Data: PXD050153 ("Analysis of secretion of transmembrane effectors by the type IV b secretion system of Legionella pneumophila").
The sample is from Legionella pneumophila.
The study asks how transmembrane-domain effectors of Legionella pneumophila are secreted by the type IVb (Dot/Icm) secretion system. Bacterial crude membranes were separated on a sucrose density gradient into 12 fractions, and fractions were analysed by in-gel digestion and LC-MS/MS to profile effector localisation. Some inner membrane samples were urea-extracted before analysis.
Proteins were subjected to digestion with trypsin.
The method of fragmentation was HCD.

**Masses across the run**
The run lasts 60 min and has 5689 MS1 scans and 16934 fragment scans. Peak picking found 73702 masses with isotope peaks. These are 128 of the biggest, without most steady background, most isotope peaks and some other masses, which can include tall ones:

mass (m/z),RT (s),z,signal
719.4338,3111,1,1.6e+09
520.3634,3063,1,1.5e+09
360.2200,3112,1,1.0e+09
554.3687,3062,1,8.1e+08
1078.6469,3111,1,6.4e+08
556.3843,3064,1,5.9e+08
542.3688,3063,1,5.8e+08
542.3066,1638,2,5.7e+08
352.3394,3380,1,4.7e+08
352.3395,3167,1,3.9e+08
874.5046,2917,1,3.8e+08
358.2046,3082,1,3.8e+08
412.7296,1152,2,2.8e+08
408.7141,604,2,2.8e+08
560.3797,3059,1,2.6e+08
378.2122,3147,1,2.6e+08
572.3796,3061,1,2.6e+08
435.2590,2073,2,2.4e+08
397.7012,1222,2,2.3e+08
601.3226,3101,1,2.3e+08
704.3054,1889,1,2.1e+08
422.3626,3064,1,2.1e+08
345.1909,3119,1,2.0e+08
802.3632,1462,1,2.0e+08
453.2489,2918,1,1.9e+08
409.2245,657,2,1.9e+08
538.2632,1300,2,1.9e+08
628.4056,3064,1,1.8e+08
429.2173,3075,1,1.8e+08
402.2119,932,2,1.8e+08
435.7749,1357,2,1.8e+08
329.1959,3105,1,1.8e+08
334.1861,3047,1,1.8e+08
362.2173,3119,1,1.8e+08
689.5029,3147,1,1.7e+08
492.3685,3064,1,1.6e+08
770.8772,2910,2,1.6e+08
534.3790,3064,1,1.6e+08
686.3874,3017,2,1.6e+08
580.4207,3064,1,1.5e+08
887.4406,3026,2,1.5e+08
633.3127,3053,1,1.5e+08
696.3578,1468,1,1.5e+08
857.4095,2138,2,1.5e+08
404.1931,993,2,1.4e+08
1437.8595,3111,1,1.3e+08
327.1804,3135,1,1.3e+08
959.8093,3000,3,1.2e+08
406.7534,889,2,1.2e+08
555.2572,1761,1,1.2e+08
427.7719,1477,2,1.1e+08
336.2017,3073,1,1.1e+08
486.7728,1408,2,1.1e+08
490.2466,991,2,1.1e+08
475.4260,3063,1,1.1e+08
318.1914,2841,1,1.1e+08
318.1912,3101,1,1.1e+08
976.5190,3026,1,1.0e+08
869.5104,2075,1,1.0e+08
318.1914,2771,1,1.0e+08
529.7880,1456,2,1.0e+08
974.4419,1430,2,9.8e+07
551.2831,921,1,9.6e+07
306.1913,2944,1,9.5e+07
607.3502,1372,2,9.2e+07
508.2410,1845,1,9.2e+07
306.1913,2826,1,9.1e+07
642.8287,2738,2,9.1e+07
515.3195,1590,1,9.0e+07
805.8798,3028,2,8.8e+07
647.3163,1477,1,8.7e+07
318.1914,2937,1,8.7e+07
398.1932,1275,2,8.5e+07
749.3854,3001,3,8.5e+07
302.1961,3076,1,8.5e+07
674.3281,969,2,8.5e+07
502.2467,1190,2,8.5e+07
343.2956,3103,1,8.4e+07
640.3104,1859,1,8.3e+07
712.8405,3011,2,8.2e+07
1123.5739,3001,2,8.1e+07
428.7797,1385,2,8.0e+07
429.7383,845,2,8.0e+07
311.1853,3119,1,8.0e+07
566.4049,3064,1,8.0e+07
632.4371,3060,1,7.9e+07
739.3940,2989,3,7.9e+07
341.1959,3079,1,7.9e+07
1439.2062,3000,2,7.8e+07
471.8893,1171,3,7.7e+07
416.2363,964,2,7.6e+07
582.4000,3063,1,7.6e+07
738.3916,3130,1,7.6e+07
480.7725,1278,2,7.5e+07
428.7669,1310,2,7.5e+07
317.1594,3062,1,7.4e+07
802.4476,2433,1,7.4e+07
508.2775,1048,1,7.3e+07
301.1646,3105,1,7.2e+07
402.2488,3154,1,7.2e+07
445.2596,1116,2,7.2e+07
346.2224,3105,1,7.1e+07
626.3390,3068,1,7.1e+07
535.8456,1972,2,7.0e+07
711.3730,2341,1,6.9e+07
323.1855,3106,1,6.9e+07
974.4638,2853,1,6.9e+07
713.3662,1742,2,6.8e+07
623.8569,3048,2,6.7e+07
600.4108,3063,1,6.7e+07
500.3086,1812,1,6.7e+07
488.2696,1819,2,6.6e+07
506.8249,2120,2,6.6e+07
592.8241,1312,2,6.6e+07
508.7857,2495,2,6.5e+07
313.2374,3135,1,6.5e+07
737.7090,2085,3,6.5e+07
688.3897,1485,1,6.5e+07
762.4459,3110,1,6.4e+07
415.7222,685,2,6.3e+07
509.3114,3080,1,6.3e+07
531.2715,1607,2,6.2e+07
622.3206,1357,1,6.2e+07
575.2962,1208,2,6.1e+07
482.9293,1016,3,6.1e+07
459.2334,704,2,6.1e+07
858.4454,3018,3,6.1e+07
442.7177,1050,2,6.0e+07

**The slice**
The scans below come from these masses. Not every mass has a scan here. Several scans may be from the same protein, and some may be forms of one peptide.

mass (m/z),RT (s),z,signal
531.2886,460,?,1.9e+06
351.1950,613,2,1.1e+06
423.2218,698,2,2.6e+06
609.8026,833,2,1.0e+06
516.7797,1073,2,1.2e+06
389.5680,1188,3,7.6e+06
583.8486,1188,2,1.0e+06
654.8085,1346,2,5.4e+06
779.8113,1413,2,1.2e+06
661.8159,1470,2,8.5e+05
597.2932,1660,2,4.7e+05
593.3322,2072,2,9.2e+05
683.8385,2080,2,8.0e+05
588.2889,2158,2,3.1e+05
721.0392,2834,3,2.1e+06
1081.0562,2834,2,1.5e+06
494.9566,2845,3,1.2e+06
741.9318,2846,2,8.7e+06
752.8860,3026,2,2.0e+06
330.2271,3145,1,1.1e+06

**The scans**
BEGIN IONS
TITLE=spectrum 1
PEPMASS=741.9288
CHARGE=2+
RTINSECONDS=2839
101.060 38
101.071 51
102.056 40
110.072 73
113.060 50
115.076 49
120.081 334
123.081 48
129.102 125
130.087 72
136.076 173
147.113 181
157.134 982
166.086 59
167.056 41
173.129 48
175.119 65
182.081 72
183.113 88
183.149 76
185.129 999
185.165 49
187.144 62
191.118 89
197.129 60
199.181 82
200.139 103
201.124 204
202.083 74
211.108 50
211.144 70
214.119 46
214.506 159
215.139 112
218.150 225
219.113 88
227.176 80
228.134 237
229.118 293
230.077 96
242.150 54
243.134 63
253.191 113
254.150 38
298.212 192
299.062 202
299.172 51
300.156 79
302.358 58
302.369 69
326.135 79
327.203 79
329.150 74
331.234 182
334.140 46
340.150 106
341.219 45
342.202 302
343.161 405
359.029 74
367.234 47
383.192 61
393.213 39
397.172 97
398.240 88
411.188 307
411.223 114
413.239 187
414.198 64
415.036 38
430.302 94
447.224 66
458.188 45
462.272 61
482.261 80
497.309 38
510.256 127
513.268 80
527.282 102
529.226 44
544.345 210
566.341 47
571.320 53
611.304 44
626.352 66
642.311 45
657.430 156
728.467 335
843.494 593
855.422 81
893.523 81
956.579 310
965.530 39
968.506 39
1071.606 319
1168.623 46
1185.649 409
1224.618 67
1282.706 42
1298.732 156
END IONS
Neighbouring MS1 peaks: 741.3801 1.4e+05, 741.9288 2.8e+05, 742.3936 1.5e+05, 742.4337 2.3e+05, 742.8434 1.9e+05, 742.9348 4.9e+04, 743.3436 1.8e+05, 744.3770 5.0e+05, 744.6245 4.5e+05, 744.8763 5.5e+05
Top hit: AILNDLDALNVIAK
Reliability: confident
Runners-up: none in contention
Protein: DotO (dotO, O54567)
Annotated peaks: 129.102 is y1-18 | 130.087 is y1-17 | 147.113 is y1 | 157.134 is a2 | 185.129 is b2 | 199.181 is internal IL-28 | 200.139 is y2-18 | 201.124 is y2-17 | 202.083 is internal ND-28 | 214.119 is internal NV | 218.150 is y2 | 227.176 is internal IL | 228.134 is internal LN | 229.118 is internal DL | 230.077 is internal ND | 298.212 is b3 | 299.172 is internal ALN | 300.156 is internal LDA | 327.203 is internal LNV | 331.234 is y3 | 341.219 is internal ILN | 343.161 is internal LND | 398.240 is internal ALNV | 413.239 is internal LDAL | 414.198 is internal DALN | 430.302 is y4 | 458.188 is internal NDLD | 510.256 is b5-17 | 527.282 is b5 | 544.345 is y5 | 657.430 is y6 | 728.467 is y7 | 843.494 is y8 | 956.579 is y9 | 1071.606 is y10 | 1168.623 is y11-17 | 1185.649 is y11 | 1298.732 is y12

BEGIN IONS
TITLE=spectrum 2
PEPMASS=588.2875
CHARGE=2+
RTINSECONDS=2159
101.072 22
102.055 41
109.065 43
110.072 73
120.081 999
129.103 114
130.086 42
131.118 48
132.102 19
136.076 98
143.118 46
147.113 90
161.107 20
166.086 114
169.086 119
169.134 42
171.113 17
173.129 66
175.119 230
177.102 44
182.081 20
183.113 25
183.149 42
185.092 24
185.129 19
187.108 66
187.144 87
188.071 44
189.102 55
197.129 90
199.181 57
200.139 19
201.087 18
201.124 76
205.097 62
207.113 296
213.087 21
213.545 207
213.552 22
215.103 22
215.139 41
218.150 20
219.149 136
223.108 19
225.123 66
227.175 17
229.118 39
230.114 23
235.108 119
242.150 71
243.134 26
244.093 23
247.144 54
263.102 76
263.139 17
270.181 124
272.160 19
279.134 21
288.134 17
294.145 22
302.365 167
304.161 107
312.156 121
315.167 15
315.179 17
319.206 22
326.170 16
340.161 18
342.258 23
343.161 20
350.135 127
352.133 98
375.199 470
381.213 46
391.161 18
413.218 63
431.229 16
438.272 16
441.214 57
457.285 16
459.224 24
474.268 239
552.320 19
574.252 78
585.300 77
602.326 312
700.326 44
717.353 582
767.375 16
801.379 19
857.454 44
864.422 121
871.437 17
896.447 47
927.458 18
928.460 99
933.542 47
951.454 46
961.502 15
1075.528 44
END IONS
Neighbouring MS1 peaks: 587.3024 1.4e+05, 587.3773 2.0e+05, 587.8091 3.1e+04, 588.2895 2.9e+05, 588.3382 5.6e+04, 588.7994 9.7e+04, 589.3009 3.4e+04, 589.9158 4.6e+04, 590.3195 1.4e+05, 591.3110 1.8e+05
Top hit: (pyro)-QLSFDQVAER
Reliability: confident
Runners-up: none in contention
Protein: Inclusion membrane protein A (JBJ86_05480, A0AAN5PIM6)
Annotated peaks: 101.072 is imm. Q | 102.055 is imm. E | 120.081 is imm. F | 143.118 is internal VA-28 | 171.113 is internal VA | 173.129 is internal LS-28 | 175.119 is y1 | 183.113 is internal LS-18 | 197.129 is a2 | 201.087 is internal AE | 201.124 is internal LS | 207.113 is b2-18 | 225.123 is b2 | 235.108 is internal SF | 244.093 is internal DQ | 263.102 is internal FD | 294.145 is b3-18 | 304.161 is y2 | 312.156 is b3 | 343.161 is internal DQV | 350.135 is internal SFD | 375.199 is y3 | 391.161 is internal FDQ | 431.229 is a4 | 441.214 is b4-18 | 459.224 is b4 | 474.268 is y4 | 574.252 is b5 | 585.300 is y5-17 | 602.326 is y5 | 700.326 is y6-17 | 717.353 is y6 | 801.379 is b7 | 864.422 is y7 | 951.454 is y8

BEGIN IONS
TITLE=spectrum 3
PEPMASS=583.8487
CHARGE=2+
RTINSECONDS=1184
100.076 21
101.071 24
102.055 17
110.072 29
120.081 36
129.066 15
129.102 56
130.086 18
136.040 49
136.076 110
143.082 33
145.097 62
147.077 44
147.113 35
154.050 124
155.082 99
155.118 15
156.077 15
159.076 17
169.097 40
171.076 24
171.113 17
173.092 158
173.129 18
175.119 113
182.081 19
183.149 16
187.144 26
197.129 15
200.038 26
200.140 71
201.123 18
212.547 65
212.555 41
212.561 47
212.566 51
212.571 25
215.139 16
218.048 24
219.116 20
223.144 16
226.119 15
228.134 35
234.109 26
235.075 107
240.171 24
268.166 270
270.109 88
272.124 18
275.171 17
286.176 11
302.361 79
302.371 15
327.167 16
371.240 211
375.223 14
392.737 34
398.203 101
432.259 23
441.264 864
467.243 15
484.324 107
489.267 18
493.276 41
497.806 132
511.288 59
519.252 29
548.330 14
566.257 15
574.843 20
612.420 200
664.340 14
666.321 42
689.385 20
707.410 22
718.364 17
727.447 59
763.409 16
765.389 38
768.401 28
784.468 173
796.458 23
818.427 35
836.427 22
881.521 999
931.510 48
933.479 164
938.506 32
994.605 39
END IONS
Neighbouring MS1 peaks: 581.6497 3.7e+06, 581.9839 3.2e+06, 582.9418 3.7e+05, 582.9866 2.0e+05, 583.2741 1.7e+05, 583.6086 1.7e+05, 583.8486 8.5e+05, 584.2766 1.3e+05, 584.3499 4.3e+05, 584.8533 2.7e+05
Top hit: ATLPGDKIPVR
Reliability: confident
Runners-up: none in contention
Protein: DotO (dotO, O54567)
Annotated peaks: 145.097 is a2 | 155.082 is b2-18 | 173.092 is b2 | 175.119 is y1 | 187.144 is internal TL-28 | 197.129 is internal PV | 215.139 is internal TL | 268.166 is b3-18 | 270.109 is internal PGD | 286.176 is b3 | 371.240 is y3 | 392.737 is y7(2+) | 398.203 is internal PGDK | 432.259 is y8-18(2+) | 441.264 is y8(2+) | 484.324 is y4 | 497.806 is y9(2+) | 511.288 is internal PGDKI | 548.330 is y10(2+) | 574.843 is precursor-18(2+) | 612.420 is y5 | 727.447 is y6 | 784.468 is y7 | 796.458 is b8 | 881.521 is y8 | 994.605 is y9

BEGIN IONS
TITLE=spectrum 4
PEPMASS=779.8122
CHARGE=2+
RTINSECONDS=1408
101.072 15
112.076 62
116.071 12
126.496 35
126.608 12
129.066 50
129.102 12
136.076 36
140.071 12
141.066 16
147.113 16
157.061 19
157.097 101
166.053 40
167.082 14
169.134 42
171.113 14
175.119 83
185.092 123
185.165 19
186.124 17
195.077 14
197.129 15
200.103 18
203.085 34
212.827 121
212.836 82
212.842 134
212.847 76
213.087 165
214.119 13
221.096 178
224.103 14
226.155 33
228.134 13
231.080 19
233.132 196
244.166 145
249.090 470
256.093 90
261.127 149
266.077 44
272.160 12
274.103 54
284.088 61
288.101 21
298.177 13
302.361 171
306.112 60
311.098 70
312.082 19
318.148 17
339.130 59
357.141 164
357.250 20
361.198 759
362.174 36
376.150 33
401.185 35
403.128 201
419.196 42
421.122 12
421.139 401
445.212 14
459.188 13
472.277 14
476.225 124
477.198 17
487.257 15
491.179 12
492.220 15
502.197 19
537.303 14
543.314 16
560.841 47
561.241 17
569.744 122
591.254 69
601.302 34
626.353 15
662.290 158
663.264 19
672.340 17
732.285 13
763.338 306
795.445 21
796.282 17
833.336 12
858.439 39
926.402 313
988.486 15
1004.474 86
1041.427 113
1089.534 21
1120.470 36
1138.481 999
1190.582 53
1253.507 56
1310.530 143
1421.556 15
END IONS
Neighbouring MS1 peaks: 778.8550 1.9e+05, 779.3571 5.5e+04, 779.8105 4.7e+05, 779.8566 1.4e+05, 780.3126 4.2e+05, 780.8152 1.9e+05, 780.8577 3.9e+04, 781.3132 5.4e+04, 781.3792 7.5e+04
Top hit: M(ox)TGDPDYTADDWR
Reliability: confident
Runners-up: none in contention
Protein: DotO (dotO, O54567)
Annotated peaks: 136.076 is imm. Y | 175.119 is y1 | 185.092 is b2-64 | 213.087 is internal DP | 221.096 is a2 | 231.080 is b2-18 | 249.090 is b2 | 256.093 is internal TGD-18 | 274.103 is internal TGD | 288.101 is b3-18 | 306.112 is b3 | 357.141 is b4-64 | 361.198 is y2 | 376.150 is internal PDY | 403.128 is b4-18 | 421.139 is b4 | 476.225 is y3 | 477.198 is internal PDYT | 491.179 is internal DPDY | 569.744 is y9(2+) | 591.254 is y4 | 662.290 is y5 | 663.264 is internal PDYTAD | 732.285 is b7-64 | 763.338 is y6 | 796.282 is b7 | 833.336 is b8-64 | 926.402 is y7 | 1041.427 is y8 | 1120.470 is y9-18 | 1138.481 is y9 | 1253.507 is y10 | 1310.530 is y11

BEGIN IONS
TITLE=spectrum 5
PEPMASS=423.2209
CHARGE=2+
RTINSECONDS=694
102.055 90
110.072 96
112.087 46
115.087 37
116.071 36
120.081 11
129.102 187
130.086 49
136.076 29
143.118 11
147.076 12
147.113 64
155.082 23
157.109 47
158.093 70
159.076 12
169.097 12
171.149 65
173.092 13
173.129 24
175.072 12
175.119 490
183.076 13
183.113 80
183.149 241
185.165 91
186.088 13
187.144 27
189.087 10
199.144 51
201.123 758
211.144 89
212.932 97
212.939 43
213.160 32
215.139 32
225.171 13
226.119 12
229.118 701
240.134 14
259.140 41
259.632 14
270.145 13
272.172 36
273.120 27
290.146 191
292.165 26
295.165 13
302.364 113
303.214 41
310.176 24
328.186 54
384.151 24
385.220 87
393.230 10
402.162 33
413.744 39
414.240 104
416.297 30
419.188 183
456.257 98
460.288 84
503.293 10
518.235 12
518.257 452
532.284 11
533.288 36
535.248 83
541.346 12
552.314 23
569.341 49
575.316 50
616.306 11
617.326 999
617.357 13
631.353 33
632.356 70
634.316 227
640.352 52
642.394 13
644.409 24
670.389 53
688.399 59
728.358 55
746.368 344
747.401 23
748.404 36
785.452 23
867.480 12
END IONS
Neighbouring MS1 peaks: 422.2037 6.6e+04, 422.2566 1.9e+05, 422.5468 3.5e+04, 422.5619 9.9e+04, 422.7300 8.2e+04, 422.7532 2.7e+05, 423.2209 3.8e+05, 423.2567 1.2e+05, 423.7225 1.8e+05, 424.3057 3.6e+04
Top hit: VEVVEDR
Reliability: confident
Runners-up: none in contention
Protein: Inclusion membrane protein A (JBJ86_05480, A0AAN5PIM6)
Annotated peaks: 102.055 is imm. E | 112.087 is imm. R-17 | 157.109 is y1-18 | 158.093 is y1-17 | 171.149 is internal VV-28 | 175.119 is y1 | 199.144 is internal VV | 201.123 is a2 | 229.118 is b2 | 259.632 is y4(2+) | 273.120 is y2-17 | 290.146 is y2 | 310.176 is b3-18 | 328.186 is b3 | 402.162 is y3-17 | 419.188 is y3 | 518.257 is y4 | 617.326 is y5 | 728.358 is y6-18 | 746.368 is y6

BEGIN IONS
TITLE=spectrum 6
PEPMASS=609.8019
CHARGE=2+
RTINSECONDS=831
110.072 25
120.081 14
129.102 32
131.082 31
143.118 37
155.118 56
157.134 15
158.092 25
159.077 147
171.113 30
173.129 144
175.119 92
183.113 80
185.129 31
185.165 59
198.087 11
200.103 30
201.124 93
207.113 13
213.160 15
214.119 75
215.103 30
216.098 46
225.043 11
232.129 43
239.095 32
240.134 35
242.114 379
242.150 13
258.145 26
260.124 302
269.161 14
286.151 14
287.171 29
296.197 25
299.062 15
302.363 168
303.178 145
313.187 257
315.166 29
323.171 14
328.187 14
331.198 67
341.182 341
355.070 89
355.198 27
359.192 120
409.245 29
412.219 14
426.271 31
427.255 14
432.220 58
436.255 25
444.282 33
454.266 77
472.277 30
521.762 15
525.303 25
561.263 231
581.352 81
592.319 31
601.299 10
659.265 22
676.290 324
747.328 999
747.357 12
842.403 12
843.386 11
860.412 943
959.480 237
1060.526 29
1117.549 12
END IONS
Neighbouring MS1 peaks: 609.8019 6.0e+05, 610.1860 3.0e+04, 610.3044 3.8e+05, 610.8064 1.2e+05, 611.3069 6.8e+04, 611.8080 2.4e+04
Top hit: TGTVIADEEQR
Reliability: confident
Runners-up: none in contention
Protein: Inclusion membrane protein A (JBJ86_05480, A0AAN5PIM6)
Annotated peaks: 131.082 is a2 | 157.134 is internal IA-28 | 158.092 is y1-17 | 159.077 is b2 | 173.129 is internal TV-28 | 175.119 is y1 | 183.113 is internal TV-18 | 185.129 is internal IA | 185.165 is internal VI-28 | 201.124 is internal TV | 213.160 is internal VI | 232.129 is a3 | 240.134 is internal GTV-18 | 242.114 is b3-18 | 258.145 is internal GTV | 260.124 is b3 | 286.151 is y2-17 | 303.178 is y2 | 331.198 is a4 | 341.182 is b4-18 | 359.192 is b4 | 432.220 is y3 | 444.282 is a5 | 454.266 is b5-18 | 472.277 is b5 | 521.762 is y9-18(2+) | 525.303 is b6-18 | 561.263 is y4 | 659.265 is y5-17 | 676.290 is y5 | 747.328 is y6 | 842.403 is y7-18 | 843.386 is y7-17 | 860.412 is y7 | 959.480 is y8 | 1060.526 is y9 | 1117.549 is y10

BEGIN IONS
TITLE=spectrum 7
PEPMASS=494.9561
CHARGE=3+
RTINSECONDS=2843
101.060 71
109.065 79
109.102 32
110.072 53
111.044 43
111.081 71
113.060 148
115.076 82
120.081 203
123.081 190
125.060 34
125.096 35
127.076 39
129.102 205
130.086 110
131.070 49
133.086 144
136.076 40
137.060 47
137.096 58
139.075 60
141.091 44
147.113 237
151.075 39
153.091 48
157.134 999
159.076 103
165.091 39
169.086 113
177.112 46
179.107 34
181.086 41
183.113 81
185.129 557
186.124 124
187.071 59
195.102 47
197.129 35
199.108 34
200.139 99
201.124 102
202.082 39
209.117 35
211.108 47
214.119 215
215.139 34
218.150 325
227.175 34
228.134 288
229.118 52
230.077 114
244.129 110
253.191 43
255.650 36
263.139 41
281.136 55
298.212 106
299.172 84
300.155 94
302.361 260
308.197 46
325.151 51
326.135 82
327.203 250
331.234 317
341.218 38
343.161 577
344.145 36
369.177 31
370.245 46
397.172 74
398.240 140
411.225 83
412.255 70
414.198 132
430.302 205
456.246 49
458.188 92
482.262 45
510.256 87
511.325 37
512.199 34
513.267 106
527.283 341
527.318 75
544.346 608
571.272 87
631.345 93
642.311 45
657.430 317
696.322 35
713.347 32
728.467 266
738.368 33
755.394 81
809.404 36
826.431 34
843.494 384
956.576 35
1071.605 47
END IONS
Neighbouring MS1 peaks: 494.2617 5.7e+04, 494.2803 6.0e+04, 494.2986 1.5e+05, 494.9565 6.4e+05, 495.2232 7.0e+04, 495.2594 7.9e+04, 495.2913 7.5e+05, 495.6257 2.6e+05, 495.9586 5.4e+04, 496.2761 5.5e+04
The same neutral mass as scan 1, at another charge and at about the same time. The peaks in common include that scan's y3, y4, y5, y6, y7, y8, y9 and y10.
Top hit: AILNDLDALNVIAK
Reliability: confident
Runners-up: none in contention
Protein: DotO (dotO, O54567)
Annotated peaks: 129.102 is y1-18 | 130.086 is y1-17 | 147.113 is y1 | 157.134 is a2 | 159.076 is internal DA-28 | 185.129 is b2 | 186.124 is internal NV-28 | 187.071 is internal DA | 200.139 is y2-18 | 201.124 is y2-17 | 202.082 is internal ND-28 | 214.119 is internal NV | 218.150 is y2 | 227.175 is internal IL | 228.134 is internal LN | 229.118 is internal DL | 230.077 is internal ND | 298.212 is b3 | 299.172 is internal ALN | 300.155 is internal LDA | 327.203 is internal LNV | 331.234 is y3 | 341.218 is internal ILN | 343.161 is internal LND | 344.145 is internal DLD | 398.240 is internal ALNV | 412.255 is b4 | 414.198 is internal DALN | 430.302 is y4 | 456.246 is internal ILND | 458.188 is internal NDLD | 510.256 is b5-17 | 527.283 is b5 | 527.318 is y5-17 | 544.346 is y5 | 657.430 is y6 | 728.467 is y7 | 738.368 is b7-17 | 755.394 is b7 | 809.404 is b8-17 | 826.431 is b8 | 843.494 is y8 | 956.576 is y9 | 1071.605 is y10

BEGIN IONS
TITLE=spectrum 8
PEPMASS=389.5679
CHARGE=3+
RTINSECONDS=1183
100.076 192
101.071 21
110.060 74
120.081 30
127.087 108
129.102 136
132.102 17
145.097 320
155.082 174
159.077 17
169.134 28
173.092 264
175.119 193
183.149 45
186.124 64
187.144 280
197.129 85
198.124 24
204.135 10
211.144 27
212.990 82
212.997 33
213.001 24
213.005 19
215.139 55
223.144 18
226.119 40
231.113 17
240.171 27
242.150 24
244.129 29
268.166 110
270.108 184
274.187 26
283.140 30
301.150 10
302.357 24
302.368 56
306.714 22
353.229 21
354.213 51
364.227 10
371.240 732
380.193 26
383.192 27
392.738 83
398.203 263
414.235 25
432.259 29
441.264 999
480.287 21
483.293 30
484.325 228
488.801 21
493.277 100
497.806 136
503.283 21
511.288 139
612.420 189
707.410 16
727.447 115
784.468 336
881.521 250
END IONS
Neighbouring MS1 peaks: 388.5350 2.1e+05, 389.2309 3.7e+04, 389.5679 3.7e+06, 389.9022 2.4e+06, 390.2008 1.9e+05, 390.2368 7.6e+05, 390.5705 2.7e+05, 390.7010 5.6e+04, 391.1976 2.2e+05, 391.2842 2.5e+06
The same neutral mass as scan 3, in a different charge state and at about the same time. Recurring here: scan 3's y4, y5, y6, y7, y7(2+), y8, y8(2+) and y9(2+).
Top hit: ATLPGDKIPVR
Reliability: confident
Runners-up: none in contention
Protein: DotO (dotO, O54567)
Annotated peaks: 145.097 is a2 | 155.082 is b2-18 | 169.134 is internal PV-28 | 173.092 is b2 | 175.119 is y1 | 183.149 is internal LP-28 | 186.124 is y3(2+) | 187.144 is internal TL-28 | 197.129 is internal PV | 211.144 is internal LP | 215.139 is internal TL | 244.129 is internal DK | 268.166 is b3-18 | 270.108 is internal PGD | 274.187 is y2 | 301.150 is internal GDK | 306.714 is y5(2+) | 353.229 is y3-18 | 354.213 is y3-17 | 364.227 is y6(2+) | 371.240 is y3 | 383.192 is internal LPGD | 392.738 is y7(2+) | 398.203 is internal PGDK | 414.235 is internal GDKI | 432.259 is y8-18(2+) | 441.264 is y8(2+) | 484.325 is y4 | 488.801 is y9-18(2+) | 497.806 is y9(2+) | 511.288 is internal PGDKI | 612.420 is y5 | 727.447 is y6 | 784.468 is y7 | 881.521 is y8

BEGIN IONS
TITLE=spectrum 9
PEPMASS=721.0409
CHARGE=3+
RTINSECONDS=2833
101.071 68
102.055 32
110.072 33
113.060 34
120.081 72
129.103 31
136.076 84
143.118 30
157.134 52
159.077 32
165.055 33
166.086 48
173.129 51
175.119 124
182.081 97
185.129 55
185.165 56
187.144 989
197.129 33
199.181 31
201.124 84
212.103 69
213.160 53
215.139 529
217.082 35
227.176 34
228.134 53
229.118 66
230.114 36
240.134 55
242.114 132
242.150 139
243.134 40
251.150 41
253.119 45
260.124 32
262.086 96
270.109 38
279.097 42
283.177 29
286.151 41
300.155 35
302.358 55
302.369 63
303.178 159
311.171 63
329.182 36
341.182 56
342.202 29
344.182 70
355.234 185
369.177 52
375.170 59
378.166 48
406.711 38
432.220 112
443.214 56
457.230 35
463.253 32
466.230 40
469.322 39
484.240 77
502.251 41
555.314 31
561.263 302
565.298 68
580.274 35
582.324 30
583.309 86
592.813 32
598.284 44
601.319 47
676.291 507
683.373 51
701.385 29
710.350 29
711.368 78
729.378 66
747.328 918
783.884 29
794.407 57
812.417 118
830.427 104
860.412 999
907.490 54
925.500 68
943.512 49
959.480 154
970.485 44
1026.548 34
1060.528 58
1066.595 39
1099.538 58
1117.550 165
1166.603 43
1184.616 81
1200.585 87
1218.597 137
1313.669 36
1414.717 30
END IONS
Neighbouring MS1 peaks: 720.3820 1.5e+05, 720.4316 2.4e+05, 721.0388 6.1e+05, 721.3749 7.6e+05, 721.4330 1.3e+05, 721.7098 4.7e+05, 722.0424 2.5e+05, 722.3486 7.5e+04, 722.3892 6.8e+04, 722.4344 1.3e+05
Relative to scan 6, this peptide measures about 942.51 Da heavier. Shared peaks include that scan's y3, y4, y5, y6, y7, y8, y9 and y10.
Top hit: TLEGTVQTLTGTVIADEEQR
Reliability: confident
Runners-up: none in contention
Protein: Inclusion membrane protein A (JBJ86_05480, A0AAN5PIM6)
Annotated peaks: 101.071 is imm. Q | 102.055 is imm. E | 157.134 is internal IA-28 | 159.077 is internal GT | 173.129 is internal TV-28 | 175.119 is y1 | 185.129 is internal IA | 185.165 is internal VI-28 | 187.144 is a2 | 197.129 is b2-18 | 201.124 is internal TV | 212.103 is internal QT-18 | 213.160 is internal VI | 215.139 is b2 | 228.134 is internal VQ | 230.114 is internal QT | 242.114 is internal TGT-18 | 243.134 is internal LE | 260.124 is internal TGT | 286.151 is y2-17 | 300.155 is internal LEG | 303.178 is y2 | 311.171 is internal TVQ-18 | 329.182 is internal TVQ | 344.182 is b3 | 432.220 is y3 | 484.240 is b5-18 | 502.251 is b5 | 561.263 is y4 | 583.309 is b6-18 | 601.319 is b6 | 676.291 is y5 | 701.385 is a7 | 711.368 is b7-18 | 729.378 is b7 | 747.328 is y6 | 812.417 is b8-18 | 830.427 is b8 | 860.412 is y7 | 925.500 is b9-18 | 943.512 is b9 | 959.480 is y8 | 1026.548 is b10-18 | 1060.528 is y9 | 1099.538 is y10-18 | 1117.550 is y10 | 1184.616 is b12-18 | 1200.585 is y11-18 | 1218.597 is y11 | 1313.669 is y12-18 | 1414.717 is y13-18

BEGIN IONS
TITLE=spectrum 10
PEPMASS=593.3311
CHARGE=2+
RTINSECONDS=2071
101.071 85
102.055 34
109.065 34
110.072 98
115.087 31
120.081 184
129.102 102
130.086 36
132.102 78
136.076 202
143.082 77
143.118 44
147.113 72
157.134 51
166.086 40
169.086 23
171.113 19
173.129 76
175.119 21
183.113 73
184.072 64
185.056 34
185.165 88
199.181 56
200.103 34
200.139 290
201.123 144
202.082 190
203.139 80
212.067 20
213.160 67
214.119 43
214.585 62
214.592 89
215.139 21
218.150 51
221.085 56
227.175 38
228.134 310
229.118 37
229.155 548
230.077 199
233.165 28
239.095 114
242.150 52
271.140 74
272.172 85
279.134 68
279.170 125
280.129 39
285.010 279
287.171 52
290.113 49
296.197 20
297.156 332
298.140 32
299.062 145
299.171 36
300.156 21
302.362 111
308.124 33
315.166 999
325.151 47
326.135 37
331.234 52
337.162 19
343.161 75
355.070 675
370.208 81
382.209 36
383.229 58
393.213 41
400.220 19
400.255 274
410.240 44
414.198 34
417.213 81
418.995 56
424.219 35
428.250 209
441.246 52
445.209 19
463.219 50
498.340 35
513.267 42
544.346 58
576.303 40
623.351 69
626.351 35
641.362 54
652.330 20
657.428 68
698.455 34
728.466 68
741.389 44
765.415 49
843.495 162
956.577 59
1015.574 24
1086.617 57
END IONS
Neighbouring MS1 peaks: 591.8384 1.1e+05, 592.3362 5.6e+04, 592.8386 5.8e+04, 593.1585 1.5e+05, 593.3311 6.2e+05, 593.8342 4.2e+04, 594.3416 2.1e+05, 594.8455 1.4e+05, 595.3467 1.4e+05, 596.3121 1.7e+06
Against scan 1, the neutral mass is about 297.20 Da lighter. Recurring here: scan 1's y1, y2, y3, y5, y6, y7, y8 and y9.
Top hit: NDLDALNVIAK
Reliability: confident
Runners-up: none in contention
Protein: DotO (dotO, O54567)
Annotated peaks: 129.102 is y1-18 | 130.086 is y1-17 | 147.113 is y1 | 200.139 is y2-18 | 201.123 is y2-17 | 202.082 is a2 | 212.067 is b2-18 | 218.150 is y2 | 230.077 is b2 | 299.171 is internal ALN | 300.156 is internal LDA | 315.166 is a3 | 325.151 is b3-18 | 326.135 is b3-17 | 331.234 is y3 | 343.161 is b3 | 414.198 is internal DALN | 544.346 is y5 | 657.428 is y6 | 728.466 is y7 | 843.495 is y8 | 956.577 is y9

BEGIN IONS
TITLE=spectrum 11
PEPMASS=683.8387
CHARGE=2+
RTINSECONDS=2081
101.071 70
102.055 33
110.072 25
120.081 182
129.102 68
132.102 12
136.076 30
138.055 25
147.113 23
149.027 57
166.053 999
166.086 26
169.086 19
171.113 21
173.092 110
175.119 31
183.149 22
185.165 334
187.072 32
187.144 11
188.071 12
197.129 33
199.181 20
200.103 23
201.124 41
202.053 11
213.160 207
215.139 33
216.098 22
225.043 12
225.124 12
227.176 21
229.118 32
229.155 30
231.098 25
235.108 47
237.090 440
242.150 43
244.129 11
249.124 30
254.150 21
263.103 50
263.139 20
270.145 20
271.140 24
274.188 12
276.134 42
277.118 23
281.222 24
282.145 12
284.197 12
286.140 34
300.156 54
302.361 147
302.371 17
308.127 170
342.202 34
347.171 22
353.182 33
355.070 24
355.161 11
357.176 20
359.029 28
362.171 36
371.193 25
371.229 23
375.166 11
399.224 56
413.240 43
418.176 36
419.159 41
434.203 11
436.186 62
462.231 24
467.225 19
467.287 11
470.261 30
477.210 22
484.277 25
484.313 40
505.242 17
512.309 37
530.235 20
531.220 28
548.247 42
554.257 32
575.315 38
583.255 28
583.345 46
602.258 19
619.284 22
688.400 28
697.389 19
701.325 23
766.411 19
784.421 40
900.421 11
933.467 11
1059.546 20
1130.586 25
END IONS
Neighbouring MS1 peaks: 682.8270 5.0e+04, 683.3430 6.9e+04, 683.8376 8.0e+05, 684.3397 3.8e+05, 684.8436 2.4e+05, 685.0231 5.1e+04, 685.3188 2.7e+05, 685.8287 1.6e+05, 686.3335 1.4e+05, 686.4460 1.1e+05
Top hit: LVEGLANSFQAAM(ox)
Reliability: confident
Runners-up: none in contention
Protein: DotO (dotO, O54567)
Annotated peaks: 101.071 is imm. Q | 102.055 is imm. E | 120.081 is imm. F | 166.053 is y1 | 171.113 is internal GL | 173.092 is y2-64 | 185.165 is a2 | 187.072 is internal EG | 200.103 is internal QA | 201.124 is internal VE-28 | 213.160 is b2 | 229.118 is internal VE | 235.108 is internal SF | 237.090 is y2 | 242.150 is internal GLA | 244.129 is y3-64 | 271.140 is internal QAA | 276.134 is internal FQ | 282.145 is internal EGL-18 | 286.140 is internal VEG | 300.156 is internal EGL | 308.127 is y3 | 342.202 is b3 | 347.171 is internal FQA | 371.193 is internal EGLA | 371.229 is a4 | 399.224 is b4 | 418.176 is y4-18 | 419.159 is y4-17 | 434.203 is internal SFQA | 436.186 is y4 | 477.210 is internal NSFQ | 484.313 is a5 | 512.309 is b5 | 583.255 is y5 | 583.345 is b6 | 697.389 is b7 | 766.411 is b8-18 | 784.421 is b8 | 1059.546 is b10 | 1130.586 is b11

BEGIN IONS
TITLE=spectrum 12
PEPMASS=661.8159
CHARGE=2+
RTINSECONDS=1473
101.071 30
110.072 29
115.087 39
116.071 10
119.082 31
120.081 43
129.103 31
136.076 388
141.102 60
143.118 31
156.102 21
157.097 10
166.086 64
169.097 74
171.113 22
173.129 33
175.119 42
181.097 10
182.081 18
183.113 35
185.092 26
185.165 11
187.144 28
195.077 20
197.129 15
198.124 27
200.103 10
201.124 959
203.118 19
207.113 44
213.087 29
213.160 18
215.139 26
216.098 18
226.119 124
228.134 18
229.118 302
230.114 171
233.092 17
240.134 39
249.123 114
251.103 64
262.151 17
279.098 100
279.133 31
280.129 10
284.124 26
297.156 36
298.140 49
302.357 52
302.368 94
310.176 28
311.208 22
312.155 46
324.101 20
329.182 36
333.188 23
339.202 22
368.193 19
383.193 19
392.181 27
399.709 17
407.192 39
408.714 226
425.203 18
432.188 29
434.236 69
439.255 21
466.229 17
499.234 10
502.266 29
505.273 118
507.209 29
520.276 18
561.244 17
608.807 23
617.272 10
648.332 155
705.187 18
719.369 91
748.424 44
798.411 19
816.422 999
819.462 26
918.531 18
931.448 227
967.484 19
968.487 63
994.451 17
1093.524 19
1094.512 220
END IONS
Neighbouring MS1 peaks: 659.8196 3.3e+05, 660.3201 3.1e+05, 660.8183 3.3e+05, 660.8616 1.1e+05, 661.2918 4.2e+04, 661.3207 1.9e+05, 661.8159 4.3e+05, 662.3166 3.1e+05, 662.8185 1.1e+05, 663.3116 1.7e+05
Top hit: DIYDPAE(me)ATASR
Reliability: probable
Runners-up: none in contention
Protein: DotO (dotO, O54567)
Annotated peaks: 136.076 is imm. Y | 141.102 is internal PA-28 | 169.097 is internal PA | 175.119 is y1 | 185.092 is internal DP-28 | 201.124 is a2 | 213.087 is internal DP | 229.118 is b2 | 251.103 is internal YD-28 | 262.151 is y2 | 279.098 is internal YD | 284.124 is internal DPA | 312.155 is internal PAE(me) | 333.188 is y3 | 383.193 is internal PAE(me)A | 392.181 is b3 | 399.709 is y8-18(2+) | 408.714 is y8(2+) | 434.236 is y4 | 466.229 is y9(2+) | 505.273 is y5 | 507.209 is b4 | 648.332 is y6 | 719.369 is y7 | 798.411 is y8-18 | 816.422 is y8 | 931.448 is y9 | 1094.512 is y10

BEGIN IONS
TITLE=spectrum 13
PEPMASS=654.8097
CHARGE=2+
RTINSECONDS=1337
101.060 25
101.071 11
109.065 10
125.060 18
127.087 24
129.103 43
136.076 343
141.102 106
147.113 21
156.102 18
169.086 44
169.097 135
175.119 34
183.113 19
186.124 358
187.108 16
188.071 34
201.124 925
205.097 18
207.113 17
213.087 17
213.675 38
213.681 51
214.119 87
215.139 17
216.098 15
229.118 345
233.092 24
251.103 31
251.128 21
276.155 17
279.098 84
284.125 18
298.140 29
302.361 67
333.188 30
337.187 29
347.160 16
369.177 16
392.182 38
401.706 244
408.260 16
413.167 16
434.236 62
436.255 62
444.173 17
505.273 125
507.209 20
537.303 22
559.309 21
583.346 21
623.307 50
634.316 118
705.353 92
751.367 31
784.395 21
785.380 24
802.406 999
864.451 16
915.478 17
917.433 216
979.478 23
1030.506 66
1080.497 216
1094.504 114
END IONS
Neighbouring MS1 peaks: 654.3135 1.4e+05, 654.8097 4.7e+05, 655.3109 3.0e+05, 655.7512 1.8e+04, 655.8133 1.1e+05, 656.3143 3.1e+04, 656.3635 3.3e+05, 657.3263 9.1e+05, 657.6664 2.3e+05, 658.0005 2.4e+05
Relative to scan 12, this peptide measures about 14.01 Da lighter. Shared peaks include that scan's b2, b3, b4, y1, y3, y4 and y5. Moved by the same mass, divided by the ion's charge: scan 12's y6 to 634.316, y7 to 705.353, y8 to 802.406, y8(2+) to 401.706, y9 to 917.433.
Top hit: DIYDPAEATASR
Reliability: confident
Runners-up: none in contention
Protein: DotO (dotO, O54567)
Annotated peaks: 136.076 is imm. Y | 141.102 is internal PA-28 | 169.097 is internal PA | 175.119 is y1 | 201.124 is a2 | 213.087 is internal DP | 229.118 is b2 | 251.103 is internal YD-28 | 279.098 is internal YD | 284.125 is internal DPA | 298.140 is internal PAE | 333.188 is y3 | 369.177 is internal PAEA | 392.182 is b3 | 401.706 is y8(2+) | 413.167 is internal DPAE | 434.236 is y4 | 505.273 is y5 | 507.209 is b4 | 634.316 is y6 | 705.353 is y7 | 784.395 is y8-18 | 785.380 is y8-17 | 802.406 is y8 | 917.433 is y9 | 1080.497 is y10

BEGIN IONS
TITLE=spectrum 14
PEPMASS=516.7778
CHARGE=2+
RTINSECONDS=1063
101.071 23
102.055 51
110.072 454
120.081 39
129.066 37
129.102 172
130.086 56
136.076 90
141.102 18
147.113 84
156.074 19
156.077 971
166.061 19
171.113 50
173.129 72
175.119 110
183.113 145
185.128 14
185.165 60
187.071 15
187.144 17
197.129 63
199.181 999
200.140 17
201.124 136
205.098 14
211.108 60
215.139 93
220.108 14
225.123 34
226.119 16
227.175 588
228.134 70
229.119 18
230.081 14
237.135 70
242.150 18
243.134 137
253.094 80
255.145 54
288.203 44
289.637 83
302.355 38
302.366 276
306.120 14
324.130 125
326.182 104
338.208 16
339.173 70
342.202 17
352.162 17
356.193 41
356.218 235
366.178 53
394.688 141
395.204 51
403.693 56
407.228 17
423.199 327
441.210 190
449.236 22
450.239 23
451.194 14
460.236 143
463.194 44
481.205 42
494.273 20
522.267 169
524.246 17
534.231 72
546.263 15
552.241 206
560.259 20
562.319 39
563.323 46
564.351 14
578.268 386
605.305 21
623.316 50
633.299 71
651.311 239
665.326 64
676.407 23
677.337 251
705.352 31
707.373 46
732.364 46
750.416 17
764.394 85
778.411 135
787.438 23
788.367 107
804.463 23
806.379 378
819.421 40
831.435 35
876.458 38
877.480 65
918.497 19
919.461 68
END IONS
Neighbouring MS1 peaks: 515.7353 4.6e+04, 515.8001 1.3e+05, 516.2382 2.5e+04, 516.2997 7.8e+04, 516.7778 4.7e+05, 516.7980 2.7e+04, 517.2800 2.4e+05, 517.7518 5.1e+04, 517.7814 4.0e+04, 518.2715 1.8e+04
Top hit: LLEVHDAVH
Reliability: confident
Runners-up: none in contention
Protein: DotO (dotO, O54567)
Annotated peaks: 102.055 is imm. E | 110.072 is imm. H | 156.077 is y1 | 171.113 is internal AV | 187.071 is internal DA | 199.181 is a2 | 201.124 is internal EV-28 | 211.108 is internal EV-18 | 215.139 is internal LE-28 | 225.123 is internal LE-18 | 227.175 is b2 | 229.119 is internal EV | 237.135 is y2-18 | 243.134 is internal LE | 253.094 is internal HD | 255.145 is y2 | 289.637 is y5(2+) | 324.130 is internal HDA | 326.182 is y3 | 338.208 is b3-18 | 339.173 is y6(2+) | 342.202 is internal LEV | 352.162 is internal VHD | 356.218 is b3 | 366.178 is internal EVH | 394.688 is y7-18(2+) | 403.693 is y7(2+) | 423.199 is y4-18 | 441.210 is y4 | 460.236 is y8(2+) | 481.205 is internal EVHD | 560.259 is y5-18 | 578.268 is y5 | 677.337 is y6 | 707.373 is b6 | 750.416 is a7 | 778.411 is b7 | 788.367 is y7-18 | 806.379 is y7 | 877.480 is b8 | 919.461 is y8

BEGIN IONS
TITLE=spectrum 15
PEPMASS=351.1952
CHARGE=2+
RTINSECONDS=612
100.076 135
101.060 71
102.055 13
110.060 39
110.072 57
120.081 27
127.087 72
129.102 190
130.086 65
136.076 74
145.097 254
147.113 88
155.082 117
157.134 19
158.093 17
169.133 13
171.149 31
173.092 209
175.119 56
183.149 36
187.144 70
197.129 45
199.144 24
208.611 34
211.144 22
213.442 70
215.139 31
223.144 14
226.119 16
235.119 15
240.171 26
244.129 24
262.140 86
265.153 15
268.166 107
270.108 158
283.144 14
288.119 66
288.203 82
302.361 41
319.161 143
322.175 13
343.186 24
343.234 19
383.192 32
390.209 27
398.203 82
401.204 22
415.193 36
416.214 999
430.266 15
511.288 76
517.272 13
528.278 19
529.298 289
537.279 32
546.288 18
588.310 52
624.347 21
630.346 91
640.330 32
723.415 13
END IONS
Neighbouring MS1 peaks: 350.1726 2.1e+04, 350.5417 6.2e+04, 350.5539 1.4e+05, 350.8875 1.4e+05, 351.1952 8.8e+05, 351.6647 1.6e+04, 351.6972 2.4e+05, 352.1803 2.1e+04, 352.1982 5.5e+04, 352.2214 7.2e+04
Compared with scan 8, the neutral mass is about 465.31 Da lighter. Recurring here: that scan's b2. Moved by the same mass, divided by the ion's charge: that scan's y5 to 147.113 (y1 here), y6 to 262.140 (y2 here), y7 to 319.161 (y3 here), y8 to 416.214 (y4 here), y8(2+) to 208.611 (y4(2+) here).
Top hit: ATLPGDK
Reliability: confident
Runners-up: none in contention
Protein: DotO (dotO, O54567)
Annotated peaks: 129.102 is y1-18 | 130.086 is y1-17 | 145.097 is a2 | 147.113 is y1 | 155.082 is b2-18 | 173.092 is b2 | 183.149 is internal LP-28 | 187.144 is internal TL-28 | 197.129 is internal TL-18 | 208.611 is y4(2+) | 211.144 is internal LP | 215.139 is internal TL | 244.129 is y2-18 | 262.140 is y2 | 265.153 is y5(2+) | 268.166 is b3-18 | 270.108 is internal PGD | 319.161 is y3 | 383.192 is internal LPGD | 398.203 is y4-18 | 416.214 is y4 | 511.288 is y5-18 | 529.298 is y5 | 630.346 is y6

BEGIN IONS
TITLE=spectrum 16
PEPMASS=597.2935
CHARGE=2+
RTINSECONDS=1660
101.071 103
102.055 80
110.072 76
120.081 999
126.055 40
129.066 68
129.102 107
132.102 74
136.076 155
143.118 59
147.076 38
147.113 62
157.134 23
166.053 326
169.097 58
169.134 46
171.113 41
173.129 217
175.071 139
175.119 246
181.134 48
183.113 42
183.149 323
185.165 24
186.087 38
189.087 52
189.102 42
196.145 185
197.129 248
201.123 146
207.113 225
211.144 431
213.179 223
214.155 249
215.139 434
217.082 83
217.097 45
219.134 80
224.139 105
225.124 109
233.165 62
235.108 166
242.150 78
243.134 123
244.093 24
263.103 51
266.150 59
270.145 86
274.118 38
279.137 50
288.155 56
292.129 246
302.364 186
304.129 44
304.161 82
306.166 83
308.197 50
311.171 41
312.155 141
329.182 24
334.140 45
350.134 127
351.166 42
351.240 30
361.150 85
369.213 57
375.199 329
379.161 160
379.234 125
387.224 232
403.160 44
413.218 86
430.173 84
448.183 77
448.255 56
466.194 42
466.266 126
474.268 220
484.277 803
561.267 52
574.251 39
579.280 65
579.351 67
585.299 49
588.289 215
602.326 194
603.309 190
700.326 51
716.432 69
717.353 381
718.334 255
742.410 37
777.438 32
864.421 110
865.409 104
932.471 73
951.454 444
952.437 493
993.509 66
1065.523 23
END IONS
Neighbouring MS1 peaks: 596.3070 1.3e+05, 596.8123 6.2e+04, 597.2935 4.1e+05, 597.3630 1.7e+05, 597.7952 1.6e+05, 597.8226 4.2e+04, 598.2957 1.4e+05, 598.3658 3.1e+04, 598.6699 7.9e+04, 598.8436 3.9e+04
Relative to scan 2, the neutral mass is about 18.01 Da heavier. Recurring here: that scan's y1, y2, y3 and y4.
Top hit: QLSFDQ(deam)VAER
Reliability: likely
Runners-up: none in contention
Protein: Inclusion membrane protein A (JBJ86_05480, A0AAN5PIM6), if the peptide is right
Annotated peaks: 101.071 is a1 | 102.055 is imm. E | 120.081 is imm. F | 175.119 is y1 | 214.155 is a2 | 224.139 is b2-18 | 225.124 is b2-17 | 242.150 is b2 | 304.161 is y2 | 311.171 is b3-18 | 312.155 is b3-17 | 329.182 is b3 | 350.134 is internal SFD | 375.199 is y3 | 474.268 is y4 | 574.251 is b5-17 | 585.299 is y5-18 | 588.289 is precursor-18(2+) | 603.309 is y5 | 700.326 is y6-18 | 718.334 is y6 | 865.409 is y7 | 952.437 is y8 | 1065.523 is y9

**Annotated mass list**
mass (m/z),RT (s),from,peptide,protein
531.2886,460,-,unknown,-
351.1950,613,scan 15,ATLPGDK,dotO
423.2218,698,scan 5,VEVVEDR,Inclusion membrane protein A (A0AAN5PIM6)
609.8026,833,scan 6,TGTVIADEEQR,Inclusion membrane protein A (A0AAN5PIM6)
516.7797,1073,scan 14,LLEVHDAVH,dotO
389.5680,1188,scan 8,ATLPGDKIPVR,dotO
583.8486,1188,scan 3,ATLPGDKIPVR,dotO
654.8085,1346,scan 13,DIYDPAEATASR,dotO
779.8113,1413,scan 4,M(ox)TGDPDYTADDWR,dotO
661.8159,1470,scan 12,DIYDPAE(me)ATASR,dotO
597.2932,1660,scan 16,QLSFDQ(deam)VAER (uncertain),"Inclusion membrane protein A (A0AAN5PIM6), if the peptide is right"
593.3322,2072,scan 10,NDLDALNVIAK,dotO
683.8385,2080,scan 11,LVEGLANSFQAAM(ox),dotO
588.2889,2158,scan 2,(pyro)-QLSFDQVAER,Inclusion membrane protein A (A0AAN5PIM6)
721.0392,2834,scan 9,TLEGTVQTLTGTVIADEEQR,Inclusion membrane protein A (A0AAN5PIM6)
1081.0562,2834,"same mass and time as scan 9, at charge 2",TLEGTVQTLTGTVIADEEQR,Inclusion membrane protein A (A0AAN5PIM6)
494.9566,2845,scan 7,AILNDLDALNVIAK,dotO
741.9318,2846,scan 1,AILNDLDALNVIAK,dotO
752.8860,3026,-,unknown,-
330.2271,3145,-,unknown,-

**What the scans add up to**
- Scans 1, 3, 4, 7, 8, 10, 11, 12, 13, 14 and 15: 8 peptides of DotO (dotO, O54567). These scans cover residues 70-82, 106-117, 200-222 and 226-249 of its 1009 residues.
- Scans 2, 5, 6 and 9: 4 peptides of Inclusion membrane protein A (JBJ86_05480, A0AAN5PIM6). These scans cover residues 287-306, 321-330 and 412-418 of its 425 residues. Scan 16 may belong here too.